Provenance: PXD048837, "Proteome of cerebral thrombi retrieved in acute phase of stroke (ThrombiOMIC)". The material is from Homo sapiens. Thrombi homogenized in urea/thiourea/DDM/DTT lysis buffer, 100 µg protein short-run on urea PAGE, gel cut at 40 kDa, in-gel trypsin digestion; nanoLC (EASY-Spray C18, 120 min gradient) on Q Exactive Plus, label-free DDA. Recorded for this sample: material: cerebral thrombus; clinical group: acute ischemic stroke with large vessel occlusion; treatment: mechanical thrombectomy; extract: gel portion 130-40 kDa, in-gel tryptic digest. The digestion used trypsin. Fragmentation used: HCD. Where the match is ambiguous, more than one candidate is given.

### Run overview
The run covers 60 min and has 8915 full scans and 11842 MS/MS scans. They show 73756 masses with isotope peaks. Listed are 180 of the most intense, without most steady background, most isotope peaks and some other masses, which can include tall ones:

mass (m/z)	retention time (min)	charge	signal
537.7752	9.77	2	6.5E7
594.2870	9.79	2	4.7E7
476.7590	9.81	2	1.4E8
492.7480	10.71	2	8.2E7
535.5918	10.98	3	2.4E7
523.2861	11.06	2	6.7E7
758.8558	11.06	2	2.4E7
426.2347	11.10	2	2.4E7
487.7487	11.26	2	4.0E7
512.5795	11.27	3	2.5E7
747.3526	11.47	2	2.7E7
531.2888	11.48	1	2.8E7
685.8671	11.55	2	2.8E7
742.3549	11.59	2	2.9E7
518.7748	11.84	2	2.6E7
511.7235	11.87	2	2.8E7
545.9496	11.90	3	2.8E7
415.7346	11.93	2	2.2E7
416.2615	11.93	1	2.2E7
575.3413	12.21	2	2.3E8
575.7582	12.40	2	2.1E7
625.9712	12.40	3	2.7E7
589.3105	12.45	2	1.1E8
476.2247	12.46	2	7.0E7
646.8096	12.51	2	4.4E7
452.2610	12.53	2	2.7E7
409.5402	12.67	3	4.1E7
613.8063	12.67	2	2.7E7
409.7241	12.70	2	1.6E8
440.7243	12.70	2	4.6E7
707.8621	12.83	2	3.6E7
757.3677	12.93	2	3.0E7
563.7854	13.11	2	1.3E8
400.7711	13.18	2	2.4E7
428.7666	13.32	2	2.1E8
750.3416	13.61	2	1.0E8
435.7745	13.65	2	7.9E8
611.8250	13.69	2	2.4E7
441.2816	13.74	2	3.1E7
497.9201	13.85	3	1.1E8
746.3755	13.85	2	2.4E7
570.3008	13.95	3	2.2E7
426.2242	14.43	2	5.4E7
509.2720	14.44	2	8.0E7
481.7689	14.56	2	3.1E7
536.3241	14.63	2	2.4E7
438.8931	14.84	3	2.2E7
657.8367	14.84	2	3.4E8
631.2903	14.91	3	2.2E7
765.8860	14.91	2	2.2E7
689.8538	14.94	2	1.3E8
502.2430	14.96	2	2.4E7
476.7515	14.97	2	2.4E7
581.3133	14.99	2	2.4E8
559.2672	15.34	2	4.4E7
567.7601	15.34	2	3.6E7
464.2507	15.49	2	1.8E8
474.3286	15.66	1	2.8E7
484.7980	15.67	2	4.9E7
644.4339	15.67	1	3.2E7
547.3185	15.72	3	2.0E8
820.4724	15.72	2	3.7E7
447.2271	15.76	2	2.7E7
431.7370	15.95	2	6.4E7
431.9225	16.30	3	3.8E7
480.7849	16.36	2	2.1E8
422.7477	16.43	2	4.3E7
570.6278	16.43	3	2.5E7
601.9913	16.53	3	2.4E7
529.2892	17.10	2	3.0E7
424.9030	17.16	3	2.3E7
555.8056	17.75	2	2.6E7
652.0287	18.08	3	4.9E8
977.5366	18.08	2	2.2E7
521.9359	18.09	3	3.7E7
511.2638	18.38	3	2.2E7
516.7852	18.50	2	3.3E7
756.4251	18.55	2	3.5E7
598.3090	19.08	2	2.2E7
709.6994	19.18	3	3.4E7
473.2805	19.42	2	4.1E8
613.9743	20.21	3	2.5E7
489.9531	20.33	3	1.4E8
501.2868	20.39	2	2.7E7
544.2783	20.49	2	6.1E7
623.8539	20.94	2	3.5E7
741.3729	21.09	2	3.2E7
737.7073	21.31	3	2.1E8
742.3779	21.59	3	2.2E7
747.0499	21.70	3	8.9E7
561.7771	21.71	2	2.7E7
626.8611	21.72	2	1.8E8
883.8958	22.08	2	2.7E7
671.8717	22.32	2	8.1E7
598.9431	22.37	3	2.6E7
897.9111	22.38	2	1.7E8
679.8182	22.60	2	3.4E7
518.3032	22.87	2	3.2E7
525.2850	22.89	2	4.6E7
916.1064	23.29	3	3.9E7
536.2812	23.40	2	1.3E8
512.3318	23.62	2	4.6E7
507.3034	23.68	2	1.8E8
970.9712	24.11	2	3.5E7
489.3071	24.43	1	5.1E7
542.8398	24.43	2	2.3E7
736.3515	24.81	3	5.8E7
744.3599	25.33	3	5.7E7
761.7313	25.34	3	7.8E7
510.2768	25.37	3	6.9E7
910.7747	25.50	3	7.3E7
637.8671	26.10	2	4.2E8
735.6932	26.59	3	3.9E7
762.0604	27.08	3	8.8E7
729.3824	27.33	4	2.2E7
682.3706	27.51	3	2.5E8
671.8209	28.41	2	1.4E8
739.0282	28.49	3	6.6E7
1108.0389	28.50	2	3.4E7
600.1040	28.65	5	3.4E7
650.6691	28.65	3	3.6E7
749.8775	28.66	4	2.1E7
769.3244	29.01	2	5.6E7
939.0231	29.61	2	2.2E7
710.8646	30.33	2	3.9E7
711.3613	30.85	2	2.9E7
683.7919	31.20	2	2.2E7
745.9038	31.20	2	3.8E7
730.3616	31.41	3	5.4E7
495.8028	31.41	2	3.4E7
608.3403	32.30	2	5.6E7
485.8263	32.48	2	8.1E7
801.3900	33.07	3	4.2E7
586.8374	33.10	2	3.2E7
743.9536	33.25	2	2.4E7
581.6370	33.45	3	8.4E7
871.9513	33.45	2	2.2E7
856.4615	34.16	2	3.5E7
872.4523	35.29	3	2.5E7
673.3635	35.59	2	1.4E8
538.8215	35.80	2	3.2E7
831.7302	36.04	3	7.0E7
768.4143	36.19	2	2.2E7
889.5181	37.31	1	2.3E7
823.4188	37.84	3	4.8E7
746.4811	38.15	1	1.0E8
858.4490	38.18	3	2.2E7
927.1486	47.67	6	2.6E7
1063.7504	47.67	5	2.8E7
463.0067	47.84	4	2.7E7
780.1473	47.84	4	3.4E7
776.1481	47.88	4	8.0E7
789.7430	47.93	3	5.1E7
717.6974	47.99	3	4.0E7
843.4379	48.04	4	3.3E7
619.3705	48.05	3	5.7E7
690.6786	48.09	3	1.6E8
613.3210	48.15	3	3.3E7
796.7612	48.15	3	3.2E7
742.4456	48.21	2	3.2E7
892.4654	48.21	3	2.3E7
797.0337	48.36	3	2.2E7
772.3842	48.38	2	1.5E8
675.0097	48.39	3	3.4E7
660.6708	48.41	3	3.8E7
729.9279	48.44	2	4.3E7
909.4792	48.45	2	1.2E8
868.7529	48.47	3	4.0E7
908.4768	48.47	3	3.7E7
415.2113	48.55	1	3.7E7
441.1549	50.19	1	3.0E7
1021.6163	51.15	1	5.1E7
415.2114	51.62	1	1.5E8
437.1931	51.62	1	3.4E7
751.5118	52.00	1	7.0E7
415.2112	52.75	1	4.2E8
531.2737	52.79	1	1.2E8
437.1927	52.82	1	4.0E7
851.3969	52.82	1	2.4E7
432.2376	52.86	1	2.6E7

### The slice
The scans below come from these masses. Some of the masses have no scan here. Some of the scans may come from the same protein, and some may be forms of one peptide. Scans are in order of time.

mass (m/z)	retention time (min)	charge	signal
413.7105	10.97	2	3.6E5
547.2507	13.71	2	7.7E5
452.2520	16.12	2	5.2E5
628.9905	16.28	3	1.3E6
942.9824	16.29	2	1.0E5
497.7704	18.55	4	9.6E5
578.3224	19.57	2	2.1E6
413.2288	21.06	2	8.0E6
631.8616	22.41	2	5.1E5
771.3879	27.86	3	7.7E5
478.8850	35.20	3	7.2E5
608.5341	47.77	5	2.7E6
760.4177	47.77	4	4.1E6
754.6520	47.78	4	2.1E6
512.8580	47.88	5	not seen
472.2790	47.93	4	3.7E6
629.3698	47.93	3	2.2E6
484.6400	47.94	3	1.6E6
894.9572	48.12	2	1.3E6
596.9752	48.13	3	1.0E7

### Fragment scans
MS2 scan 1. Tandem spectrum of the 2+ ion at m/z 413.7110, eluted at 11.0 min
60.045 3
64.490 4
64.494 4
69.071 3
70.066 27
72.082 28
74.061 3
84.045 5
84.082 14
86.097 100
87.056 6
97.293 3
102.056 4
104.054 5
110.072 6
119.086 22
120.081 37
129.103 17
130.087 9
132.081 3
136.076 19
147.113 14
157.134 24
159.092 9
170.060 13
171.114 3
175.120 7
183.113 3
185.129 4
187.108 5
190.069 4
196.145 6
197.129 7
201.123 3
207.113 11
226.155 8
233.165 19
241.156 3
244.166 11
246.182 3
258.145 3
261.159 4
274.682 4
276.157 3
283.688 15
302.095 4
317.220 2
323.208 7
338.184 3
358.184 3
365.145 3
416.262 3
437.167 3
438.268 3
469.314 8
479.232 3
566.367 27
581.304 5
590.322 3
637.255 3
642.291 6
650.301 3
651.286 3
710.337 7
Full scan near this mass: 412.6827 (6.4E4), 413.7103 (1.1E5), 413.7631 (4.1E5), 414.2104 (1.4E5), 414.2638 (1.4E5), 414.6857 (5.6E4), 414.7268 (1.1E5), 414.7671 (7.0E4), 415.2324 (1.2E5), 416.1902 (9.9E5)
Candidates, best first:
* AIYSNMK (strong)
Source protein: Sarcoplasmic/endoplasmic reticulum calcium ATPase 3 (ATP2A3, Q93084)
Fragment ions:
60.045 3 Imm-S
64.490 4 ?
64.494 4 ?
69.071 3 ?
70.066 27 ?
72.082 28 ?
74.061 3 ?
84.045 5 ?
84.082 14 Imm-K-NH3
86.097 100 Imm-L/I
87.056 6 Imm-N
97.293 3 ?
102.056 4 ?
104.054 5 Imm-M
110.072 6 ?
119.086 22 ?
120.081 37 ?
129.103 17 y1-H2O
130.087 9 y1-NH3
132.081 3 ?
136.076 19 Imm-Y
147.113 14 y1
157.134 24 a2
159.092 9 ?
170.060 13 ?
171.114 3 ?
175.120 7 ?
183.113 3 ?
185.129 4 b2
187.108 5 ?
190.069 4 ?
196.145 6 ?
197.129 7 ?
201.123 3 ?
207.113 11 ?
226.155 8 ?
233.165 19 ?
241.156 3 ?
244.166 11 ?
246.182 3 ?
258.145 3 ?
261.159 4 ?
274.682 4 ?
276.157 3 ?
283.688 15 ?
302.095 4 ?
317.220 2 ?
323.208 7 ?
338.184 3 ?
358.184 3 ?
365.145 3 YSN internal
416.262 3 ?
437.167 3 ?
438.268 3 ?
469.314 8 ?
479.232 3 y4
566.367 27 ?
581.304 5 ?
590.322 3 ?
637.255 3 ?
642.291 6 y5
650.301 3 ?
651.286 3 ?
710.337 7 ?

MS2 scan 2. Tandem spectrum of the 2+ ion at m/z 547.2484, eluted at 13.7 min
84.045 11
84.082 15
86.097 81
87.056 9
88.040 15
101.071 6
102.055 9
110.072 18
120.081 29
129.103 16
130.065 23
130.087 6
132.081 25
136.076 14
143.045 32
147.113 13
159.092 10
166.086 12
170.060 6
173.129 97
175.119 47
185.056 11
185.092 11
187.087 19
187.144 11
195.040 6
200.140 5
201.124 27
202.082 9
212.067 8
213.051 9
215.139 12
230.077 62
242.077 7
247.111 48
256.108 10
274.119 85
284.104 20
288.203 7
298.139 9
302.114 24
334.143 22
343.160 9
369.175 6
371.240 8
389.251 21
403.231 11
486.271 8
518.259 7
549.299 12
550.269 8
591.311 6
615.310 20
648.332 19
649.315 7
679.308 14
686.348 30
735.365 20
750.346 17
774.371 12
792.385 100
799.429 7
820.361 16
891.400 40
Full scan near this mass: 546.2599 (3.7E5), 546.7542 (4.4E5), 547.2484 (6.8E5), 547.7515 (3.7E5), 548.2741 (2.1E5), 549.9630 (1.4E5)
Candidates, best first:
* DWGSGSDTLR (very strong)
Source protein: Sarcoplasmic/endoplasmic reticulum calcium ATPase 3 (ATP2A3, Q93084)
Fragment ions:
84.045 11 ?
84.082 15 ?
86.097 81 Imm-L/I
87.056 9 ?
88.040 15 a1
101.071 6 ?
102.055 9 ?
110.072 18 ?
120.081 29 ?
129.103 16 ?
130.065 23 ?
130.087 6 ?
132.081 25 ?
136.076 14 ?
143.045 32 ?
147.113 13 ?
159.092 10 Imm-W
166.086 12 ?
170.060 6 ?
173.129 97 ?
175.119 47 y1
185.056 11 ?
185.092 11 ?
187.087 19 ?
187.144 11 ?
195.040 6 ?
200.140 5 ?
201.124 27 ?
202.082 9 GSG internal
212.067 8 ?
213.051 9 ?
215.139 12 ?
230.077 62 ?
242.077 7 ?
247.111 48 ?
256.108 10 ?
274.119 85 a2
284.104 20 b2-H2O
288.203 7 y2
298.139 9 ?
302.114 24 b2
334.143 22 ?
343.160 9 ?
369.175 6 ?
371.240 8 y3-H2O
389.251 21 y3
403.231 11 ?
486.271 8 y4-H2O
518.259 7 ?
549.299 12 ?
550.269 8 ?
591.311 6 y5
615.310 20 ?
648.332 19 y6
649.315 7 ?
679.308 14 ?
686.348 30 ?
735.365 20 y7
750.346 17 ?
774.371 12 y8-H2O
792.385 100 y8
799.429 7 ?
820.361 16 ?
891.400 40 ?

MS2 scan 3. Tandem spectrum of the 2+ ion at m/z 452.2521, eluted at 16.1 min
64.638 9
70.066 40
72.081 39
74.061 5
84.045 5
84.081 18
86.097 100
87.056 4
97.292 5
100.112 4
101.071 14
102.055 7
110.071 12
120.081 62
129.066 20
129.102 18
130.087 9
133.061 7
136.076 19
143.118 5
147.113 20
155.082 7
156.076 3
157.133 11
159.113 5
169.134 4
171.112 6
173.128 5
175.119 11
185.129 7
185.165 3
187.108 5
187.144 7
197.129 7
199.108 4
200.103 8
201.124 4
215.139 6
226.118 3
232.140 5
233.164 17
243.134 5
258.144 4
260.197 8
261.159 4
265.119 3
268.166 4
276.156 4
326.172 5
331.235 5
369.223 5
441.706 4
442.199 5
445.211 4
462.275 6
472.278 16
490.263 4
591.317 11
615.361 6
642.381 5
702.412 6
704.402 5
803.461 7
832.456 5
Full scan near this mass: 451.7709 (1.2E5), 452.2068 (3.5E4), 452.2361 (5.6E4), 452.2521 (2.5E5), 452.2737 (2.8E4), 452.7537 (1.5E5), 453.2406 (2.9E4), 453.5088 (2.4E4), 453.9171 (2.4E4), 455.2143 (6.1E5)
Candidates, best first:
* AGALEMALK (very strong)
Source protein: Polyunsaturated fatty acid lipoxygenase ALOX12 (ALOX12, P18054)
Fragment ions:
64.638 9 ?
70.066 40 ?
72.081 39 ?
74.061 5 ?
84.045 5 Imm-E-H2O
84.081 18 Imm-K-NH3
86.097 100 Imm-L/I
87.056 4 ?
97.292 5 ?
100.112 4 ?
101.071 14 a2
102.055 7 Imm-E
110.071 12 ?
120.081 62 ?
129.066 20 b2
129.102 18 y1-H2O
130.087 9 y1-NH3
133.061 7 ?
136.076 19 ?
143.118 5 ?
147.113 20 y1
155.082 7 ?
156.076 3 ?
157.133 11 ?
159.113 5 ?
169.134 4 ?
171.112 6 ?
173.128 5 ?
175.119 11 ?
185.129 7 ?
185.165 3 ?
187.108 5 ?
187.144 7 ?
197.129 7 ?
199.108 4 ?
200.103 8 b3
201.124 4 ?
215.139 6 ?
226.118 3 ?
232.140 5 ?
233.164 17 ?
243.134 5 ?
258.144 4 ?
260.197 8 y2
261.159 4 ?
265.119 3 ?
268.166 4 ?
276.156 4 ?
326.172 5 ?
331.235 5 y3
369.223 5 ?
441.706 4 ?
442.199 5 ?
445.211 4 ALEM internal
462.275 6 y4
472.278 16 ?
490.263 4 ?
591.317 11 y5
615.361 6 ?
642.381 5 ?
702.412 6 ?
704.402 5 y6
803.461 7 ?
832.456 5 y8

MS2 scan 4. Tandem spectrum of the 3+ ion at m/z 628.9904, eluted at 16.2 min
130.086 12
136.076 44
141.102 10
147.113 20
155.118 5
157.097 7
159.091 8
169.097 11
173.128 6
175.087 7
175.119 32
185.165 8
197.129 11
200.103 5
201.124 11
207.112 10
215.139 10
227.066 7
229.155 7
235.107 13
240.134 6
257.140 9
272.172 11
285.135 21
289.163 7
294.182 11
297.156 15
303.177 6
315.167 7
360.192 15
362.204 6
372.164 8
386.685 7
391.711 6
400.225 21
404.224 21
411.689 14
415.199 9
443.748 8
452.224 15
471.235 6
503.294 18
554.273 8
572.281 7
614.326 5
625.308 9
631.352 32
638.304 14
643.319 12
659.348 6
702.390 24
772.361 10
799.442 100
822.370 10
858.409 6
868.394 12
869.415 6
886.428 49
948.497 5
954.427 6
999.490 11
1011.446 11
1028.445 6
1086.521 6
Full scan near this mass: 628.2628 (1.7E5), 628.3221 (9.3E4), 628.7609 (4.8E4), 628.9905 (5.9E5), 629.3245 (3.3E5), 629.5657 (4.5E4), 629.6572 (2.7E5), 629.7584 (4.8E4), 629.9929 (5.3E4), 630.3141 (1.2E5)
Candidates, best first:
* HFSVTAEGGLSPAQVTGAR (very strong)
Source protein: Sarcoplasmic/endoplasmic reticulum calcium ATPase 3 (ATP2A3, Q93084)
Fragment ions:
130.086 12 ?
136.076 44 ?
141.102 10 PA-CO internal
147.113 20 ?
155.118 5 ?
157.097 7 ?
159.091 8 ?
169.097 11 PA internal
173.128 6 VT-CO internal
175.087 7 ?
175.119 32 y1
185.165 8 ?
197.129 11 ?
200.103 5 AQ internal
201.124 11 VT internal
207.112 10 FS-CO internal
215.139 10 ?
227.066 7 ?
229.155 7 ?
235.107 13 FS internal
240.134 6 ?
257.140 9 a2
272.172 11 ?
285.135 21 b2
289.163 7 ?
294.182 11 ?
297.156 15 PAQ internal
303.177 6 y3
315.167 7 GGLS internal
360.192 15 ?
362.204 6 ?
372.164 8 b3
386.685 7 b7²⁺
391.711 6 y8-NH3²⁺
400.225 21 y8²⁺
404.224 21 y4
411.689 14 ?
415.199 9 b8²⁺
443.748 8 ?
452.224 15 ?
471.235 6 b4
503.294 18 y5
554.273 8 b5-H2O
572.281 7 b5
614.326 5 y6-NH3
625.308 9 b6-H2O
631.352 32 y6
638.304 14 ?
643.319 12 b6
659.348 6 ?
702.390 24 y7
772.361 10 b7
799.442 100 y8
822.370 10 ?
858.409 6 ?
868.394 12 b9-H2O
869.415 6 ?
886.428 49 ?
948.497 5 ?
954.427 6 ?
999.490 11 b10
1011.446 11 ?
1028.445 6 ?
1086.521 6 b11

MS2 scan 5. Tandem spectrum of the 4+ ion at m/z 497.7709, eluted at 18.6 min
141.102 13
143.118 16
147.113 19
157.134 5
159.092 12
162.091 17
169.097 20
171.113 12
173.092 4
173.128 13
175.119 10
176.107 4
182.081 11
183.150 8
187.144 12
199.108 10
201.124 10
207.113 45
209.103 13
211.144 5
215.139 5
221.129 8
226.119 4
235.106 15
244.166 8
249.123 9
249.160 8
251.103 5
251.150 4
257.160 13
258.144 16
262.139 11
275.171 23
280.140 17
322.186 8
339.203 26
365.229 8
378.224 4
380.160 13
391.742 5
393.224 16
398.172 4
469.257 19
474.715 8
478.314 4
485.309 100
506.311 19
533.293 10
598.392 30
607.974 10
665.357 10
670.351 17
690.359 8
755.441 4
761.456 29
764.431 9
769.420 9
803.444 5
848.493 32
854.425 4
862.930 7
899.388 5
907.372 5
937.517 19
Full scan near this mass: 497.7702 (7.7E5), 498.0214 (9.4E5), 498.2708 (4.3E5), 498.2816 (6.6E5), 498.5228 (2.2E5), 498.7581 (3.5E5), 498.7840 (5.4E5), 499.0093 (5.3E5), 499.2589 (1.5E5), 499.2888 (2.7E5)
Candidates, best first:
* LAAHLPAEFTPAVHASLDK (very strong)
Source protein: Hemoglobin subunit alpha (HBA1, P69905) (or a close relative)
Fragment ions:
141.102 13 ?
143.118 16 ?
147.113 19 y1
157.134 5 a2
159.092 12 ?
162.091 17 ?
169.097 20 ?
171.113 12 ?
173.092 4 ?
173.128 13 ?
175.119 10 ?
176.107 4 ?
182.081 11 ?
183.150 8 ?
187.144 12 ?
199.108 10 ?
201.124 10 ?
207.113 45 ?
209.103 13 ?
211.144 5 ?
215.139 5 ?
221.129 8 ?
226.119 4 ?
235.106 15 ?
244.166 8 ?
249.123 9 ?
249.160 8 ?
251.103 5 ?
251.150 4 ?
257.160 13 ?
258.144 16 y5-H2O²⁺
262.139 11 y2
275.171 23 ?
280.140 17 ?
322.186 8 ?
339.203 26 ?
365.229 8 a4
378.224 4 ?
380.160 13 ?
391.742 5 ?
393.224 16 b4
398.172 4 ?
469.257 19 y9²⁺
474.715 8 ?
478.314 4 a5
485.309 100 ?
506.311 19 b5
533.293 10 y5
598.392 30 ?
607.974 10 ?
665.357 10 ?
670.351 17 y6
690.359 8 ?
755.441 4 ?
761.456 29 ?
764.431 9 ?
769.420 9 y7
803.444 5 b8
848.493 32 ?
854.425 4 ?
862.930 7 ?
899.388 5 ?
907.372 5 ?
937.517 19 y9

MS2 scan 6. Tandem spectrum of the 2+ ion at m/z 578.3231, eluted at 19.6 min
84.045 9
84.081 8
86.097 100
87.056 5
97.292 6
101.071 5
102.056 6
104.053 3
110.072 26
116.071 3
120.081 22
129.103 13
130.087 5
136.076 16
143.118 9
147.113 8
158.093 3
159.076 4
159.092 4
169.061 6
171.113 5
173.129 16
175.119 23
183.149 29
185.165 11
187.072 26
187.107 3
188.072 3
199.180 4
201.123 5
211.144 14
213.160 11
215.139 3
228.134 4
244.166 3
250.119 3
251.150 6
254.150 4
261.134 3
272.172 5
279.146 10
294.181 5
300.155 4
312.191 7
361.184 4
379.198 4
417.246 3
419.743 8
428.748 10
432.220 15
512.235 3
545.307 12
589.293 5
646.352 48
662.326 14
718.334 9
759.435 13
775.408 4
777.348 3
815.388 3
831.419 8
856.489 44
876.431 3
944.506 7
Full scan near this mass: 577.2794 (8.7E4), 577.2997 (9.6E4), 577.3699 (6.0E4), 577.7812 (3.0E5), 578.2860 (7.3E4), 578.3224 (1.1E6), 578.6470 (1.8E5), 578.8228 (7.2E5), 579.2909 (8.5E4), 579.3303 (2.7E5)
Candidates, best first:
* EGLPLTIAADR (very strong)
Source protein: Polyunsaturated fatty acid lipoxygenase ALOX12 (ALOX12, P18054)
Fragment ions:
84.045 9 Imm-E-H2O
84.081 8 ?
86.097 100 Imm-L/I
87.056 5 ?
97.292 6 ?
101.071 5 ?
102.056 6 a1
104.053 3 ?
110.072 26 ?
116.071 3 ?
120.081 22 ?
129.103 13 ?
130.087 5 ?
136.076 16 ?
143.118 9 GL-CO internal
147.113 8 ?
158.093 3 y1-NH3
159.076 4 a2
159.092 4 ?
169.061 6 b2-H2O
171.113 5 GL internal
173.129 16 ?
175.119 23 y1
183.149 29 LP-CO internal
185.165 11 ?
187.072 26 b2
187.107 3 ?
188.072 3 ?
199.180 4 ?
201.123 5 ?
211.144 14 LP internal
213.160 11 ?
215.139 3 LT internal
228.134 4 ?
244.166 3 ?
250.119 3 ?
251.150 6 ?
254.150 4 ?
261.134 3 ?
272.172 5 ?
279.146 10 ?
294.181 5 PLT-H2O internal
300.155 4 b3
312.191 7 PLT internal
361.184 4 y3
379.198 4 b4-H2O
417.246 3 ?
419.743 8 y8-H2O²⁺
428.748 10 y8²⁺
432.220 15 y4
512.235 3 ?
545.307 12 y5
589.293 5 ?
646.352 48 y6
662.326 14 ?
718.334 9 ?
759.435 13 y7
775.408 4 ?
777.348 3 ?
815.388 3 ?
831.419 8 ?
856.489 44 y8
876.431 3 ?
944.506 7 ?

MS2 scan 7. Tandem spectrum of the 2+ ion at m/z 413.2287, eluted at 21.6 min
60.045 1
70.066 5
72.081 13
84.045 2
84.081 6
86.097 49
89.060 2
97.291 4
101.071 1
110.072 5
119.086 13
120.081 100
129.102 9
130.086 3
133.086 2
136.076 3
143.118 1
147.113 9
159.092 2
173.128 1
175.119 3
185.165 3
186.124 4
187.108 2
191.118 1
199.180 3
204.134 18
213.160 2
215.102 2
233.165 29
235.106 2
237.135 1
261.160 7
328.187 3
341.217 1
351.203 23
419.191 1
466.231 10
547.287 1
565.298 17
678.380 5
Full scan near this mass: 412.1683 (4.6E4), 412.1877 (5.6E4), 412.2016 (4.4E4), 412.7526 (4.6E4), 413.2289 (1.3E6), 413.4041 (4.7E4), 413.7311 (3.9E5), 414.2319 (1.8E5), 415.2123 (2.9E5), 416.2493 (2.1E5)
Candidates, best first:
* FSTKTNK (weak)
Source protein: Olfactory receptor 1L3 (OR1L3, Q8NH93), if the peptide is right
Fragment ions:
60.045 1 Imm-S
70.066 5 ?
72.081 13 ?
84.045 2 ?
84.081 6 Imm-K-NH3
86.097 49 ?
89.060 2 ?
97.291 4 ?
101.071 1 ?
110.072 5 ?
119.086 13 ?
120.081 100 Imm-F
129.102 9 y1-H2O
130.086 3 y1-NH3
133.086 2 ?
136.076 3 ?
143.118 1 ?
147.113 9 y1
159.092 2 ?
173.128 1 ?
175.119 3 ?
185.165 3 ?
186.124 4 ?
187.108 2 ?
191.118 1 ?
199.180 3 ?
204.134 18 ?
213.160 2 ?
215.102 2 ?
233.165 29 ?
235.106 2 b2
237.135 1 ?
261.160 7 y2
328.187 3 ?
341.217 1 ?
351.203 23 ?
419.191 1 ?
466.231 10 ?
547.287 1 b5-H2O
565.298 17 b5
678.380 5 y6

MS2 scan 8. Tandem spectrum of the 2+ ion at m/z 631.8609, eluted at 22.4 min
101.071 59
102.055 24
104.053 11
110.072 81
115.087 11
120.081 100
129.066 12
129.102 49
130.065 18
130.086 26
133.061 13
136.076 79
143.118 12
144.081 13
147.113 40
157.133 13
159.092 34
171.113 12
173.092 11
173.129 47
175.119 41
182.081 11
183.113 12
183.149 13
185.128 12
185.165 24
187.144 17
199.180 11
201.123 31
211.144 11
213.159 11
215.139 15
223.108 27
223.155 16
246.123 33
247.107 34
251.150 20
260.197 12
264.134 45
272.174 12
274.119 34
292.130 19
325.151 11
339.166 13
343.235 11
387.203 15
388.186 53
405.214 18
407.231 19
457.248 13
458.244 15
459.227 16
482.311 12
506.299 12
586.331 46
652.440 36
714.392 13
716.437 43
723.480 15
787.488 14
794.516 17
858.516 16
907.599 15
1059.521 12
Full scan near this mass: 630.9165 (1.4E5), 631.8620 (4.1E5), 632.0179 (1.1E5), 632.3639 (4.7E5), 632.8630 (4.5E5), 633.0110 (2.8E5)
Candidates, best first:
* QYLAAPLVM[+15.9949]LK (very strong)
Source protein: Polyunsaturated fatty acid lipoxygenase ALOX12 (ALOX12, P18054)
Fragment ions:
101.071 59 a1
102.055 24 ?
104.053 11 Imm-M
110.072 81 ?
115.087 11 ?
120.081 100 ?
129.066 12 ?
129.102 49 y1-H2O
130.065 18 ?
130.086 26 y1-NH3
133.061 13 ?
136.076 79 Imm-Y
143.118 12 ?
144.081 13 ?
147.113 40 y1
157.133 13 ?
159.092 34 ?
171.113 12 ?
173.092 11 ?
173.129 47 ?
175.119 41 ?
182.081 11 ?
183.113 12 ?
183.149 13 ?
185.128 12 ?
185.165 24 ?
187.144 17 ?
199.180 11 ?
201.123 31 ?
211.144 11 ?
213.159 11 ?
215.139 15 ?
223.108 27 ?
223.155 16 ?
246.123 33 ?
247.107 34 ?
251.150 20 ?
260.197 12 y2
264.134 45 a2
272.174 12 ?
274.119 34 b2-H2O
292.130 19 b2
325.151 11 ?
339.166 13 ?
343.235 11 y3-CH4SO
387.203 15 b3-H2O
388.186 53 b3-NH3
405.214 18 b3
407.231 19 y3
457.248 13 PLVM[+15.9949] internal
458.244 15 b4-H2O
459.227 16 b4-NH3
482.311 12 ?
506.299 12 y4
586.331 46 ?
652.440 36 y6-CH4SO
714.392 13 ?
716.437 43 y6
723.480 15 y7-CH4SO
787.488 14 ?
794.516 17 y8-CH4SO
858.516 16 y8
907.599 15 y9-CH4SO
1059.521 12 ?

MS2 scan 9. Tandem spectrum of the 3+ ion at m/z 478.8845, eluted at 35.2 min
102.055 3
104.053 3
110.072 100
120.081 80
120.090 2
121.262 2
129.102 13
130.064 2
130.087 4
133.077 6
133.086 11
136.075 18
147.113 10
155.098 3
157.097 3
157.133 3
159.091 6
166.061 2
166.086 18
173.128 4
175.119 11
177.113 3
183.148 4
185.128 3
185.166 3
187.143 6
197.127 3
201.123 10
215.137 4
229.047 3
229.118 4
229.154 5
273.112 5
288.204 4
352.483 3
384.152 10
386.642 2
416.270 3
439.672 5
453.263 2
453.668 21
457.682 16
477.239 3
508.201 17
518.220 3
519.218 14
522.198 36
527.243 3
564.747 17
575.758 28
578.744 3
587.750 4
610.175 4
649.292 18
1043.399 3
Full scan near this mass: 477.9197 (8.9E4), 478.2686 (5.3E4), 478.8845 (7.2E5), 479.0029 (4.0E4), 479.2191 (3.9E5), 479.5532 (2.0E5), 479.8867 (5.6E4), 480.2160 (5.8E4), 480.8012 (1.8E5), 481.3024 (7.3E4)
Candidates, best first: no confident match

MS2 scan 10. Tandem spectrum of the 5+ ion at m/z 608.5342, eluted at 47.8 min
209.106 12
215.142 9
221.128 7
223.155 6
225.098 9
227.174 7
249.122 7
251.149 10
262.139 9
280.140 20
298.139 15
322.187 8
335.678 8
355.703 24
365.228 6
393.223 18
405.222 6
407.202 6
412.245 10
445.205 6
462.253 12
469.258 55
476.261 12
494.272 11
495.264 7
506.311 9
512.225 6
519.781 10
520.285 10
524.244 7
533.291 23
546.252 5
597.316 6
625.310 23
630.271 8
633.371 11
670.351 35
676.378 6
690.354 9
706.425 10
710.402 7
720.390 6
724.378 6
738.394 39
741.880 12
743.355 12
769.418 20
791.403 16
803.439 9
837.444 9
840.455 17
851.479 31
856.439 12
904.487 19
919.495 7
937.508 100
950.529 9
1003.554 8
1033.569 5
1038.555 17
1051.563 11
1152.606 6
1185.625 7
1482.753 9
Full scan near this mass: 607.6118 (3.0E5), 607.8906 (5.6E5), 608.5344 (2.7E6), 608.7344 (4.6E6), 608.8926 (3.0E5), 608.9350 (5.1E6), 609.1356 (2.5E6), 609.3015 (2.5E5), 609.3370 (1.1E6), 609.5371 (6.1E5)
Against scan 5, this peptide measures about 1050.58 Da heavier. Shared peaks include scan 5's y2, y5, y6, y7, y9 and y9²⁺.
Candidates, best first:
* LLSHC[+71.0371]LLVTLAAHLPAEFTPAVHASLDK (very strong)
Source protein: Hemoglobin subunit alpha (HBA1, P69905) (or a close relative)
Fragment ions:
209.106 12 ?
215.142 9 ?
221.128 7 FT-CO internal
223.155 6 HL-CO internal
225.098 9 SH internal
227.174 7 b2
249.122 7 FT internal
251.149 10 HL internal
262.139 9 y2
280.140 20 AAH internal
298.139 15 PAE internal
322.187 8 AHL internal
335.678 8 y6²⁺
355.703 24 ?
365.228 6 ?
393.223 18 LAAH internal
405.222 6 PAVH internal
407.202 6 ?
412.245 10 ?
445.205 6 PAEF internal
462.253 12 y4
469.258 55 y9²⁺
476.261 12 PAVHA internal
494.272 11 ?
495.264 7 ?
506.311 9 ?
512.225 6 LSHC[+71.0371] internal
519.781 10 y10²⁺
520.285 10 y10²⁺+i
524.244 7 ?
533.291 23 y5
546.252 5 PAEFT internal
597.316 6 a5
625.310 23 b5
630.271 8 ?
633.371 11 ?
670.351 35 y6
676.378 6 ?
690.354 9 ?
706.425 10 ?
710.402 7 a6
720.390 6 b6-H2O
724.378 6 ?
738.394 39 b6
741.880 12 y14²⁺
743.355 12 ?
769.418 20 y7
791.403 16 ?
803.439 9 ?
837.444 9 ?
840.455 17 y8
851.479 31 b7
856.439 12 ?
904.487 19 ?
919.495 7 y9-H2O
937.508 100 y9
950.529 9 ?
1003.554 8 ?
1033.569 5 ?
1038.555 17 y10
1051.563 11 ?
1152.606 6 ?
1185.625 7 y11
1482.753 9 y14

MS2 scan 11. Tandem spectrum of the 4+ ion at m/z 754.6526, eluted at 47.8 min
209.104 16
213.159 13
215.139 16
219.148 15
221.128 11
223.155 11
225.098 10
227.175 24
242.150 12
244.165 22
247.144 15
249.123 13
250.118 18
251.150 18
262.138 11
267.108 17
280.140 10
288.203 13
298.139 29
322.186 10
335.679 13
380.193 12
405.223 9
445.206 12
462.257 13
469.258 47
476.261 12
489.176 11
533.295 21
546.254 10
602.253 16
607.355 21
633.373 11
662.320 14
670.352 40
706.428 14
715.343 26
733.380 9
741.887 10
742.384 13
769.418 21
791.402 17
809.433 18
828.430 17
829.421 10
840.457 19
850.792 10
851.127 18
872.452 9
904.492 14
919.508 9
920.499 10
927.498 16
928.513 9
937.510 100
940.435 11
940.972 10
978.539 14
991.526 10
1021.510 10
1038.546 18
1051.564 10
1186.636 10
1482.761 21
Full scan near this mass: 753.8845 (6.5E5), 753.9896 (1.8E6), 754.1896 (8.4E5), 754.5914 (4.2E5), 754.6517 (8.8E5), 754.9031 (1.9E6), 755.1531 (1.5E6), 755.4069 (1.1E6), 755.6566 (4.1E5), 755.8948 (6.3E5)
Relative to scan 10, this peptide measures about 23.05 Da lighter. The peaks in common include that scan's y6²⁺, y7, y8, y9, y9²⁺, y10, y14 and y14²⁺. Shifted by that mass: that scan's b5 to 602.253, b6 to 715.343, b7 to 828.430.
Candidates, best first:
* LLSHC[+47.9847]LLVTLAAHLPAEFTPAVHASLDK (strong)
Source protein: Hemoglobin subunit alpha (HBA1, P69905) (or a close relative)
Fragment ions:
209.104 16 AH internal
213.159 13 LV internal
215.139 16 TL internal
219.148 15 ?
221.128 11 FT-CO internal
223.155 11 HL-CO internal
225.098 10 SH internal
227.175 24 b2
242.150 12 ?
244.165 22 ?
247.144 15 ?
249.123 13 FT internal
250.118 18 ?
251.150 18 HL internal
262.138 11 y2
267.108 17 ?
280.140 10 AAH internal
288.203 13 ?
298.139 29 PAE internal
322.186 10 AHL internal
335.679 13 y6²⁺
380.193 12 ?
405.223 9 PAVH internal
445.206 12 PAEF internal
462.257 13 y4
469.258 47 y9²⁺
476.261 12 PAVHA internal
489.176 11 LSHC[+47.9847] internal
533.295 21 y5
546.254 10 PAEFT internal
602.253 16 b5
607.355 21 ?
633.373 11 ?
662.320 14 ?
670.352 40 y6
706.428 14 ?
715.343 26 b6
733.380 9 y14-NH3²⁺
741.887 10 y14²⁺
742.384 13 y14²⁺+i
769.418 21 y7
791.402 17 ?
809.433 18 ?
828.430 17 b7
829.421 10 ?
840.457 19 y8
850.792 10 ?
851.127 18 ?
872.452 9 ?
904.492 14 ?
919.508 9 y9-H2O
920.499 10 ?
927.498 16 b8
928.513 9 ?
937.510 100 y9
940.435 11 ?
940.972 10 ?
978.539 14 ?
991.526 10 ?
1021.510 10 ?
1038.546 18 y10
1051.564 10 ?
1186.636 10 ?
1482.761 21 y14

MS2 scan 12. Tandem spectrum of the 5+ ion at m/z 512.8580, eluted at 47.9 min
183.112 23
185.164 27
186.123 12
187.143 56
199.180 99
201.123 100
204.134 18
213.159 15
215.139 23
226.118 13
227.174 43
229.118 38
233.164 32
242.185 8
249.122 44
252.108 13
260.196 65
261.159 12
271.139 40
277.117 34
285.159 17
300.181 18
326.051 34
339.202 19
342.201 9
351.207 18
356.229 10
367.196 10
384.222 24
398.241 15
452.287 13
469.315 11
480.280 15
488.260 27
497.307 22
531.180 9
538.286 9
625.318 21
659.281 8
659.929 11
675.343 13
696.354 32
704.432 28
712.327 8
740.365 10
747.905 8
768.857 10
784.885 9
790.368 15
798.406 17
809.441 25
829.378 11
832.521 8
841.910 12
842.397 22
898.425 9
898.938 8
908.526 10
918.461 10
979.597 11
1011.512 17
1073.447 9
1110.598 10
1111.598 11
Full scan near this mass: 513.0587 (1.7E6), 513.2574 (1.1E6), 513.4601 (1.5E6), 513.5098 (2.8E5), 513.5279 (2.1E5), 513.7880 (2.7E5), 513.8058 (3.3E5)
Candidates, best first:
* LDIFEFLNHVEDGLKDHYDIK (strong)
Source protein: Cullin-associated NEDD8-dissociated protein 1 (CAND1, Q86VP6)
Fragment ions:
183.112 23 ?
185.164 27 ?
186.123 12 ?
187.143 56 ?
199.180 99 ?
201.123 100 a2
204.134 18 ?
213.159 15 ?
215.139 23 ?
226.118 13 ?
227.174 43 ?
229.118 38 b2
233.164 32 ?
242.185 8 y2-H2O
249.122 44 ?
252.108 13 ?
260.196 65 y2
261.159 12 ?
271.139 40 ?
277.117 34 ?
285.159 17 ?
300.181 18 ?
326.051 34 ?
339.202 19 ?
342.201 9 b3
351.207 18 ?
356.229 10 ?
367.196 10 ?
384.222 24 ?
398.241 15 ?
452.287 13 ?
469.315 11 ?
480.280 15 ?
488.260 27 ?
497.307 22 ?
531.180 9 DHYD internal
538.286 9 y4
625.318 21 ?
659.281 8 ?
659.929 11 ?
675.343 13 y5
696.354 32 ?
704.432 28 ?
712.327 8 ?
740.365 10 y18³⁺
747.905 8 ?
768.857 10 ?
784.885 9 y13²⁺
790.368 15 y6
798.406 17 ?
809.441 25 ?
829.378 11 ?
832.521 8 ?
841.910 12 y14²⁺
842.397 22 ?
898.425 9 ?
898.938 8 ?
908.526 10 ?
918.461 10 y7
979.597 11 ?
1011.512 17 ?
1073.447 9 ?
1110.598 10 ?
1111.598 11 ?

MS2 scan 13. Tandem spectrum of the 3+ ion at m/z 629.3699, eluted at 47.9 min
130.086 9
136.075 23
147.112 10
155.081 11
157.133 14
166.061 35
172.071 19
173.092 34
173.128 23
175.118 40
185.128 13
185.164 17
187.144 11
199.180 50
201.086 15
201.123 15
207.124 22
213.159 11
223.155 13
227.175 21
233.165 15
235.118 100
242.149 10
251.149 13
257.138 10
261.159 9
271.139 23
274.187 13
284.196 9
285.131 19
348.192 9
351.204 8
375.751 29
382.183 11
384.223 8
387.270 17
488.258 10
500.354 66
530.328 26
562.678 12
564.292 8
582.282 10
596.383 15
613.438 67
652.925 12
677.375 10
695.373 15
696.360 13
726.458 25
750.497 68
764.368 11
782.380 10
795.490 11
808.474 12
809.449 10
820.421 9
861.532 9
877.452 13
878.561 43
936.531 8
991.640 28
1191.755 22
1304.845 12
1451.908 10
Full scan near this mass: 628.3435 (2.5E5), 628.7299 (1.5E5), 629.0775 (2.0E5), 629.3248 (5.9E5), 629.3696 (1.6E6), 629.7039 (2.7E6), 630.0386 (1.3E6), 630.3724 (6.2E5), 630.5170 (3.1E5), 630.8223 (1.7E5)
Candidates, best first:
* AEPHFLSILQHLLLVR (very strong)
Source protein: Protein diaphanous homolog 1 (DIAPH1, O60610)
Fragment ions:
130.086 9 ?
136.075 23 ?
147.112 10 ?
155.081 11 ?
157.133 14 ?
166.061 35 ?
172.071 19 ?
173.092 34 a2
173.128 23 LS-CO internal
175.118 40 y1
185.128 13 ?
185.164 17 LV-CO internal
187.144 11 ?
199.180 50 IL-CO internal
201.086 15 b2
201.123 15 LS internal
207.124 22 PH-CO internal
213.159 11 LV internal
223.155 13 HL-CO internal
227.175 21 IL internal
233.165 15 FL-CO internal
235.118 100 PH internal
242.149 10 LQ internal
251.149 13 HL internal
257.138 10 HF-CO internal
261.159 9 FL internal
271.139 23 ?
274.187 13 y2
284.196 9 ?
285.131 19 HF internal
348.192 9 FLS internal
351.204 8 ?
375.751 29 y6²⁺
382.183 11 PHF internal
384.223 8 ?
387.270 17 y3
488.258 10 ?
500.354 66 y4
530.328 26 y13³⁺
562.678 12 y14³⁺
564.292 8 ?
582.282 10 ?
596.383 15 y10²⁺
613.438 67 y5
652.925 12 y11²⁺
677.375 10 ?
695.373 15 ?
696.360 13 ?
726.458 25 y12²⁺
750.497 68 y6
764.368 11 b7-H2O
782.380 10 b7
795.490 11 ?
808.474 12 ?
809.449 10 ?
820.421 9 ?
861.532 9 y7-NH3
877.452 13 b8-H2O
878.561 43 y7
936.531 8 ?
991.640 28 y8
1191.755 22 y10
1304.845 12 y11
1451.908 10 y12

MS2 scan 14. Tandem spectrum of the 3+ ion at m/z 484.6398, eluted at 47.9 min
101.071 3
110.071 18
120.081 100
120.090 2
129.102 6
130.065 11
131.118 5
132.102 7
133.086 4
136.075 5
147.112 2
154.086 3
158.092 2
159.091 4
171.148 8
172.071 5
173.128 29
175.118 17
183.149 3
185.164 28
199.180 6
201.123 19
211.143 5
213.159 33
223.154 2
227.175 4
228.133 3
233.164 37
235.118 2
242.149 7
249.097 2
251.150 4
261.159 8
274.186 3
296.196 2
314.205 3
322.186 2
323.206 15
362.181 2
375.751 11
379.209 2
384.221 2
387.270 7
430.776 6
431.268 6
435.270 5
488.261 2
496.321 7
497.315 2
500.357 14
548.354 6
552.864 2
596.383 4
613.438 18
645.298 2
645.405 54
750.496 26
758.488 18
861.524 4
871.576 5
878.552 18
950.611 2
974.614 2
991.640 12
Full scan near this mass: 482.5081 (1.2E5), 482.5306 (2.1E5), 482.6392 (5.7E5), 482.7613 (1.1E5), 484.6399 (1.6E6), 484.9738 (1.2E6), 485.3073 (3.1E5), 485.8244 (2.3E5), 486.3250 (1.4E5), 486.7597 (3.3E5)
Compared with scan 13, the neutral mass is about 434.19 Da lighter. The two peak together, so the shorter may have broken off the longer in the ion source. Recurring here: that scan's y3, y4, y5, y6, y6²⁺, y7, y8 and y10²⁺.
Candidates, best first:
* FLSILQHLLLVR (very strong)
Source protein: Protein diaphanous homolog 1 (DIAPH1, O60610)
Fragment ions:
101.071 3 Imm-Q
110.071 18 Imm-H
120.081 100 Imm-F
120.090 2 ?
129.102 6 ?
130.065 11 ?
131.118 5 ?
132.102 7 ?
133.086 4 ?
136.075 5 ?
147.112 2 ?
154.086 3 ?
158.092 2 y1-NH3
159.091 4 ?
171.148 8 ?
172.071 5 ?
173.128 29 LS-CO internal
175.118 17 y1
183.149 3 ?
185.164 28 LV-CO internal
199.180 6 IL-CO internal
201.123 19 LS internal
211.143 5 ?
213.159 33 LV internal
223.154 2 HL-CO internal
227.175 4 IL internal
228.133 3 ?
233.164 37 a2
235.118 2 ?
242.149 7 LQ internal
249.097 2 ?
251.150 4 HL internal
261.159 8 b2
274.186 3 y2
296.196 2 LSI-H2O internal
314.205 3 LSI internal
322.186 2 ?
323.206 15 ?
362.181 2 ?
375.751 11 y6²⁺
379.209 2 LQH internal
384.221 2 ?
387.270 7 y3
430.776 6 ?
431.268 6 y7-NH3²⁺
435.270 5 ?
488.261 2 ?
496.321 7 y8²⁺
497.315 2 ?
500.357 14 y4
548.354 6 ?
552.864 2 y9²⁺
596.383 4 y10²⁺
613.438 18 y5
645.298 2 ?
645.405 54 ?
750.496 26 y6
758.488 18 ?
861.524 4 y7-NH3
871.576 5 ?
878.552 18 y7
950.611 2 ?
974.614 2 y8-NH3
991.640 12 y8

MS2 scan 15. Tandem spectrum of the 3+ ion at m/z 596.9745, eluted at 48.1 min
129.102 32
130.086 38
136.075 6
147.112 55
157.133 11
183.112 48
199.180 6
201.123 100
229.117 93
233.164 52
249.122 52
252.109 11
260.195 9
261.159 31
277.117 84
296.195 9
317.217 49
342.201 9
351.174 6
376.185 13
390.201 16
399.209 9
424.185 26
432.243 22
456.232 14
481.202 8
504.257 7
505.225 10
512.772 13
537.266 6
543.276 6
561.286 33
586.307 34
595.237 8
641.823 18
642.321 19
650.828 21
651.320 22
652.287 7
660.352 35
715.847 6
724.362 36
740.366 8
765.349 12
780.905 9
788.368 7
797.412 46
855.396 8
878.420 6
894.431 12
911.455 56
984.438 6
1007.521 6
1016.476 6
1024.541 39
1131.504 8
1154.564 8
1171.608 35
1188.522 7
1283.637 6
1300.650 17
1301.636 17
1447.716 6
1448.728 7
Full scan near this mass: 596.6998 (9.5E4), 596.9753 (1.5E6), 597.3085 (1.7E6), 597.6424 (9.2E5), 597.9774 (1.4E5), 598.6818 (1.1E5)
Compared with scan 12, this peptide measures about 771.35 Da lighter. Shared peaks include that scan's b2, b3 and y2. Moved by the same mass, divided by the ion's charge: scan 12's y7 to 147.112 (y1 here), y13²⁺ to 399.209 (y7²⁺ here), y14²⁺ to 456.232 (y8²⁺ here).
Candidates, best first:
* LDIFEFLNHVEDGLK (very strong)
Source protein: Cullin-associated NEDD8-dissociated protein 1 (CAND1, Q86VP6)
Fragment ions:
129.102 32 y1-H2O
130.086 38 y1-NH3
136.075 6 ?
147.112 55 y1
157.133 11 ?
183.112 48 ?
199.180 6 ?
201.123 100 a2
229.117 93 b2
233.164 52 IF-CO internal
249.122 52 FE-CO internal
252.109 11 NH internal
260.195 9 y2
261.159 31 IF internal
277.117 84 FE internal
296.195 9 ?
317.217 49 y3
342.201 9 b3
351.174 6 NHV internal
376.185 13 DIF internal
390.201 16 y7-H2O²⁺
399.209 9 y7²⁺
424.185 26 FEF internal
432.243 22 y4
456.232 14 y8²⁺
481.202 8 HVED internal
504.257 7 y9-NH3²⁺
505.225 10 DIFE internal
512.772 13 y9²⁺
537.266 6 IFEF internal
543.276 6 y5-H2O
561.286 33 y5
586.307 34 y10²⁺
595.237 8 ?
641.823 18 y11-H2O²⁺
642.321 19 y11-NH3²⁺
650.828 21 y11²⁺
651.320 22 ?
652.287 7 ?
660.352 35 y6
715.847 6 y12-NH3²⁺
724.362 36 y12²⁺
740.366 8 ?
765.349 12 ?
780.905 9 y13²⁺
788.368 7 ?
797.412 46 y7
855.396 8 ?
878.420 6 ?
894.431 12 y8-NH3
911.455 56 y8
984.438 6 ?
1007.521 6 y9-NH3
1016.476 6 ?
1024.541 39 y9
1131.504 8 ?
1154.564 8 ?
1171.608 35 y10
1188.522 7 ?
1283.637 6 ?
1300.650 17 y11
1301.636 17 ?
1447.716 6 y12
1448.728 7 y12+i

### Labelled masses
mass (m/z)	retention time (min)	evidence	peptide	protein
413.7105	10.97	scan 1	AIYSNMK	ATP2A3
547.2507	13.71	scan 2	DWGSGSDTLR	ATP2A3
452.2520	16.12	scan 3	AGALEMALK	ALOX12
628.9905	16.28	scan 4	HFSVTAEGGLSPAQVTGAR	ATP2A3
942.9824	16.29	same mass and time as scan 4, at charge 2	HFSVTAEGGLSPAQVTGAR	ATP2A3
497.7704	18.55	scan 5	LAAHLPAEFTPAVHASLDK	HBA1 (or a close relative)
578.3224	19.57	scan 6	EGLPLTIAADR	ALOX12
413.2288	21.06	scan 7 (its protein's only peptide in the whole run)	FSTKTNK (uncertain)	OR1L3, if the peptide is right (rests on one peptide)
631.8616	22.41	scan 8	QYLAAPLVM[+15.9949]LK	ALOX12
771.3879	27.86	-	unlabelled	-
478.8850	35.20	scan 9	unlabelled	-
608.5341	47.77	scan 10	LLSHC[+71.0371]LLVTLAAHLPAEFTPAVHASLDK	HBA1 (or a close relative)
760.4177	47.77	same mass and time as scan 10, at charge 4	LLSHC[+71.0371]LLVTLAAHLPAEFTPAVHASLDK	HBA1 (or a close relative)
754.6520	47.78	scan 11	LLSHC[+47.9847]LLVTLAAHLPAEFTPAVHASLDK	HBA1 (or a close relative)
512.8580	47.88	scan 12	LDIFEFLNHVEDGLKDHYDIK	CAND1
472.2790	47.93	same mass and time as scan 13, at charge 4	AEPHFLSILQHLLLVR	DIAPH1
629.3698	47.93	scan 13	AEPHFLSILQHLLLVR	DIAPH1
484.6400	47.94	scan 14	FLSILQHLLLVR	DIAPH1
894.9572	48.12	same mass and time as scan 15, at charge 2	LDIFEFLNHVEDGLK	CAND1
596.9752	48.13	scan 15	LDIFEFLNHVEDGLK	CAND1

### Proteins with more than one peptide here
- Scans 1, 2 and 4: 3 peptides of Sarcoplasmic/endoplasmic reticulum calcium ATPase 3 (ATP2A3, Q93084). These scans cover residues 15-33, 551-560 and 752-758 of its 999 residues.
- Scans 3, 6 and 8: 3 peptides of Polyunsaturated fatty acid lipoxygenase ALOX12 (ALOX12, P18054). These scans cover residues 146-156, 180-188 and 294-304 of its 663 residues.
- Scans 5, 10 and 11: 2 peptides of Hemoglobin subunit alpha (HBA1, P69905). These scans cover residues 101-128 of its 142 residues.
- Scans 12 and 15: 2 peptides of Cullin-associated NEDD8-dissociated protein 1 (CAND1, Q86VP6). These scans cover residues 1100-1120 of its 1230 residues.
- Scans 13 and 14: 2 peptides of Protein diaphanous homolog 1 (DIAPH1, O60610). These scans cover residues 406-421 of its 1272 residues.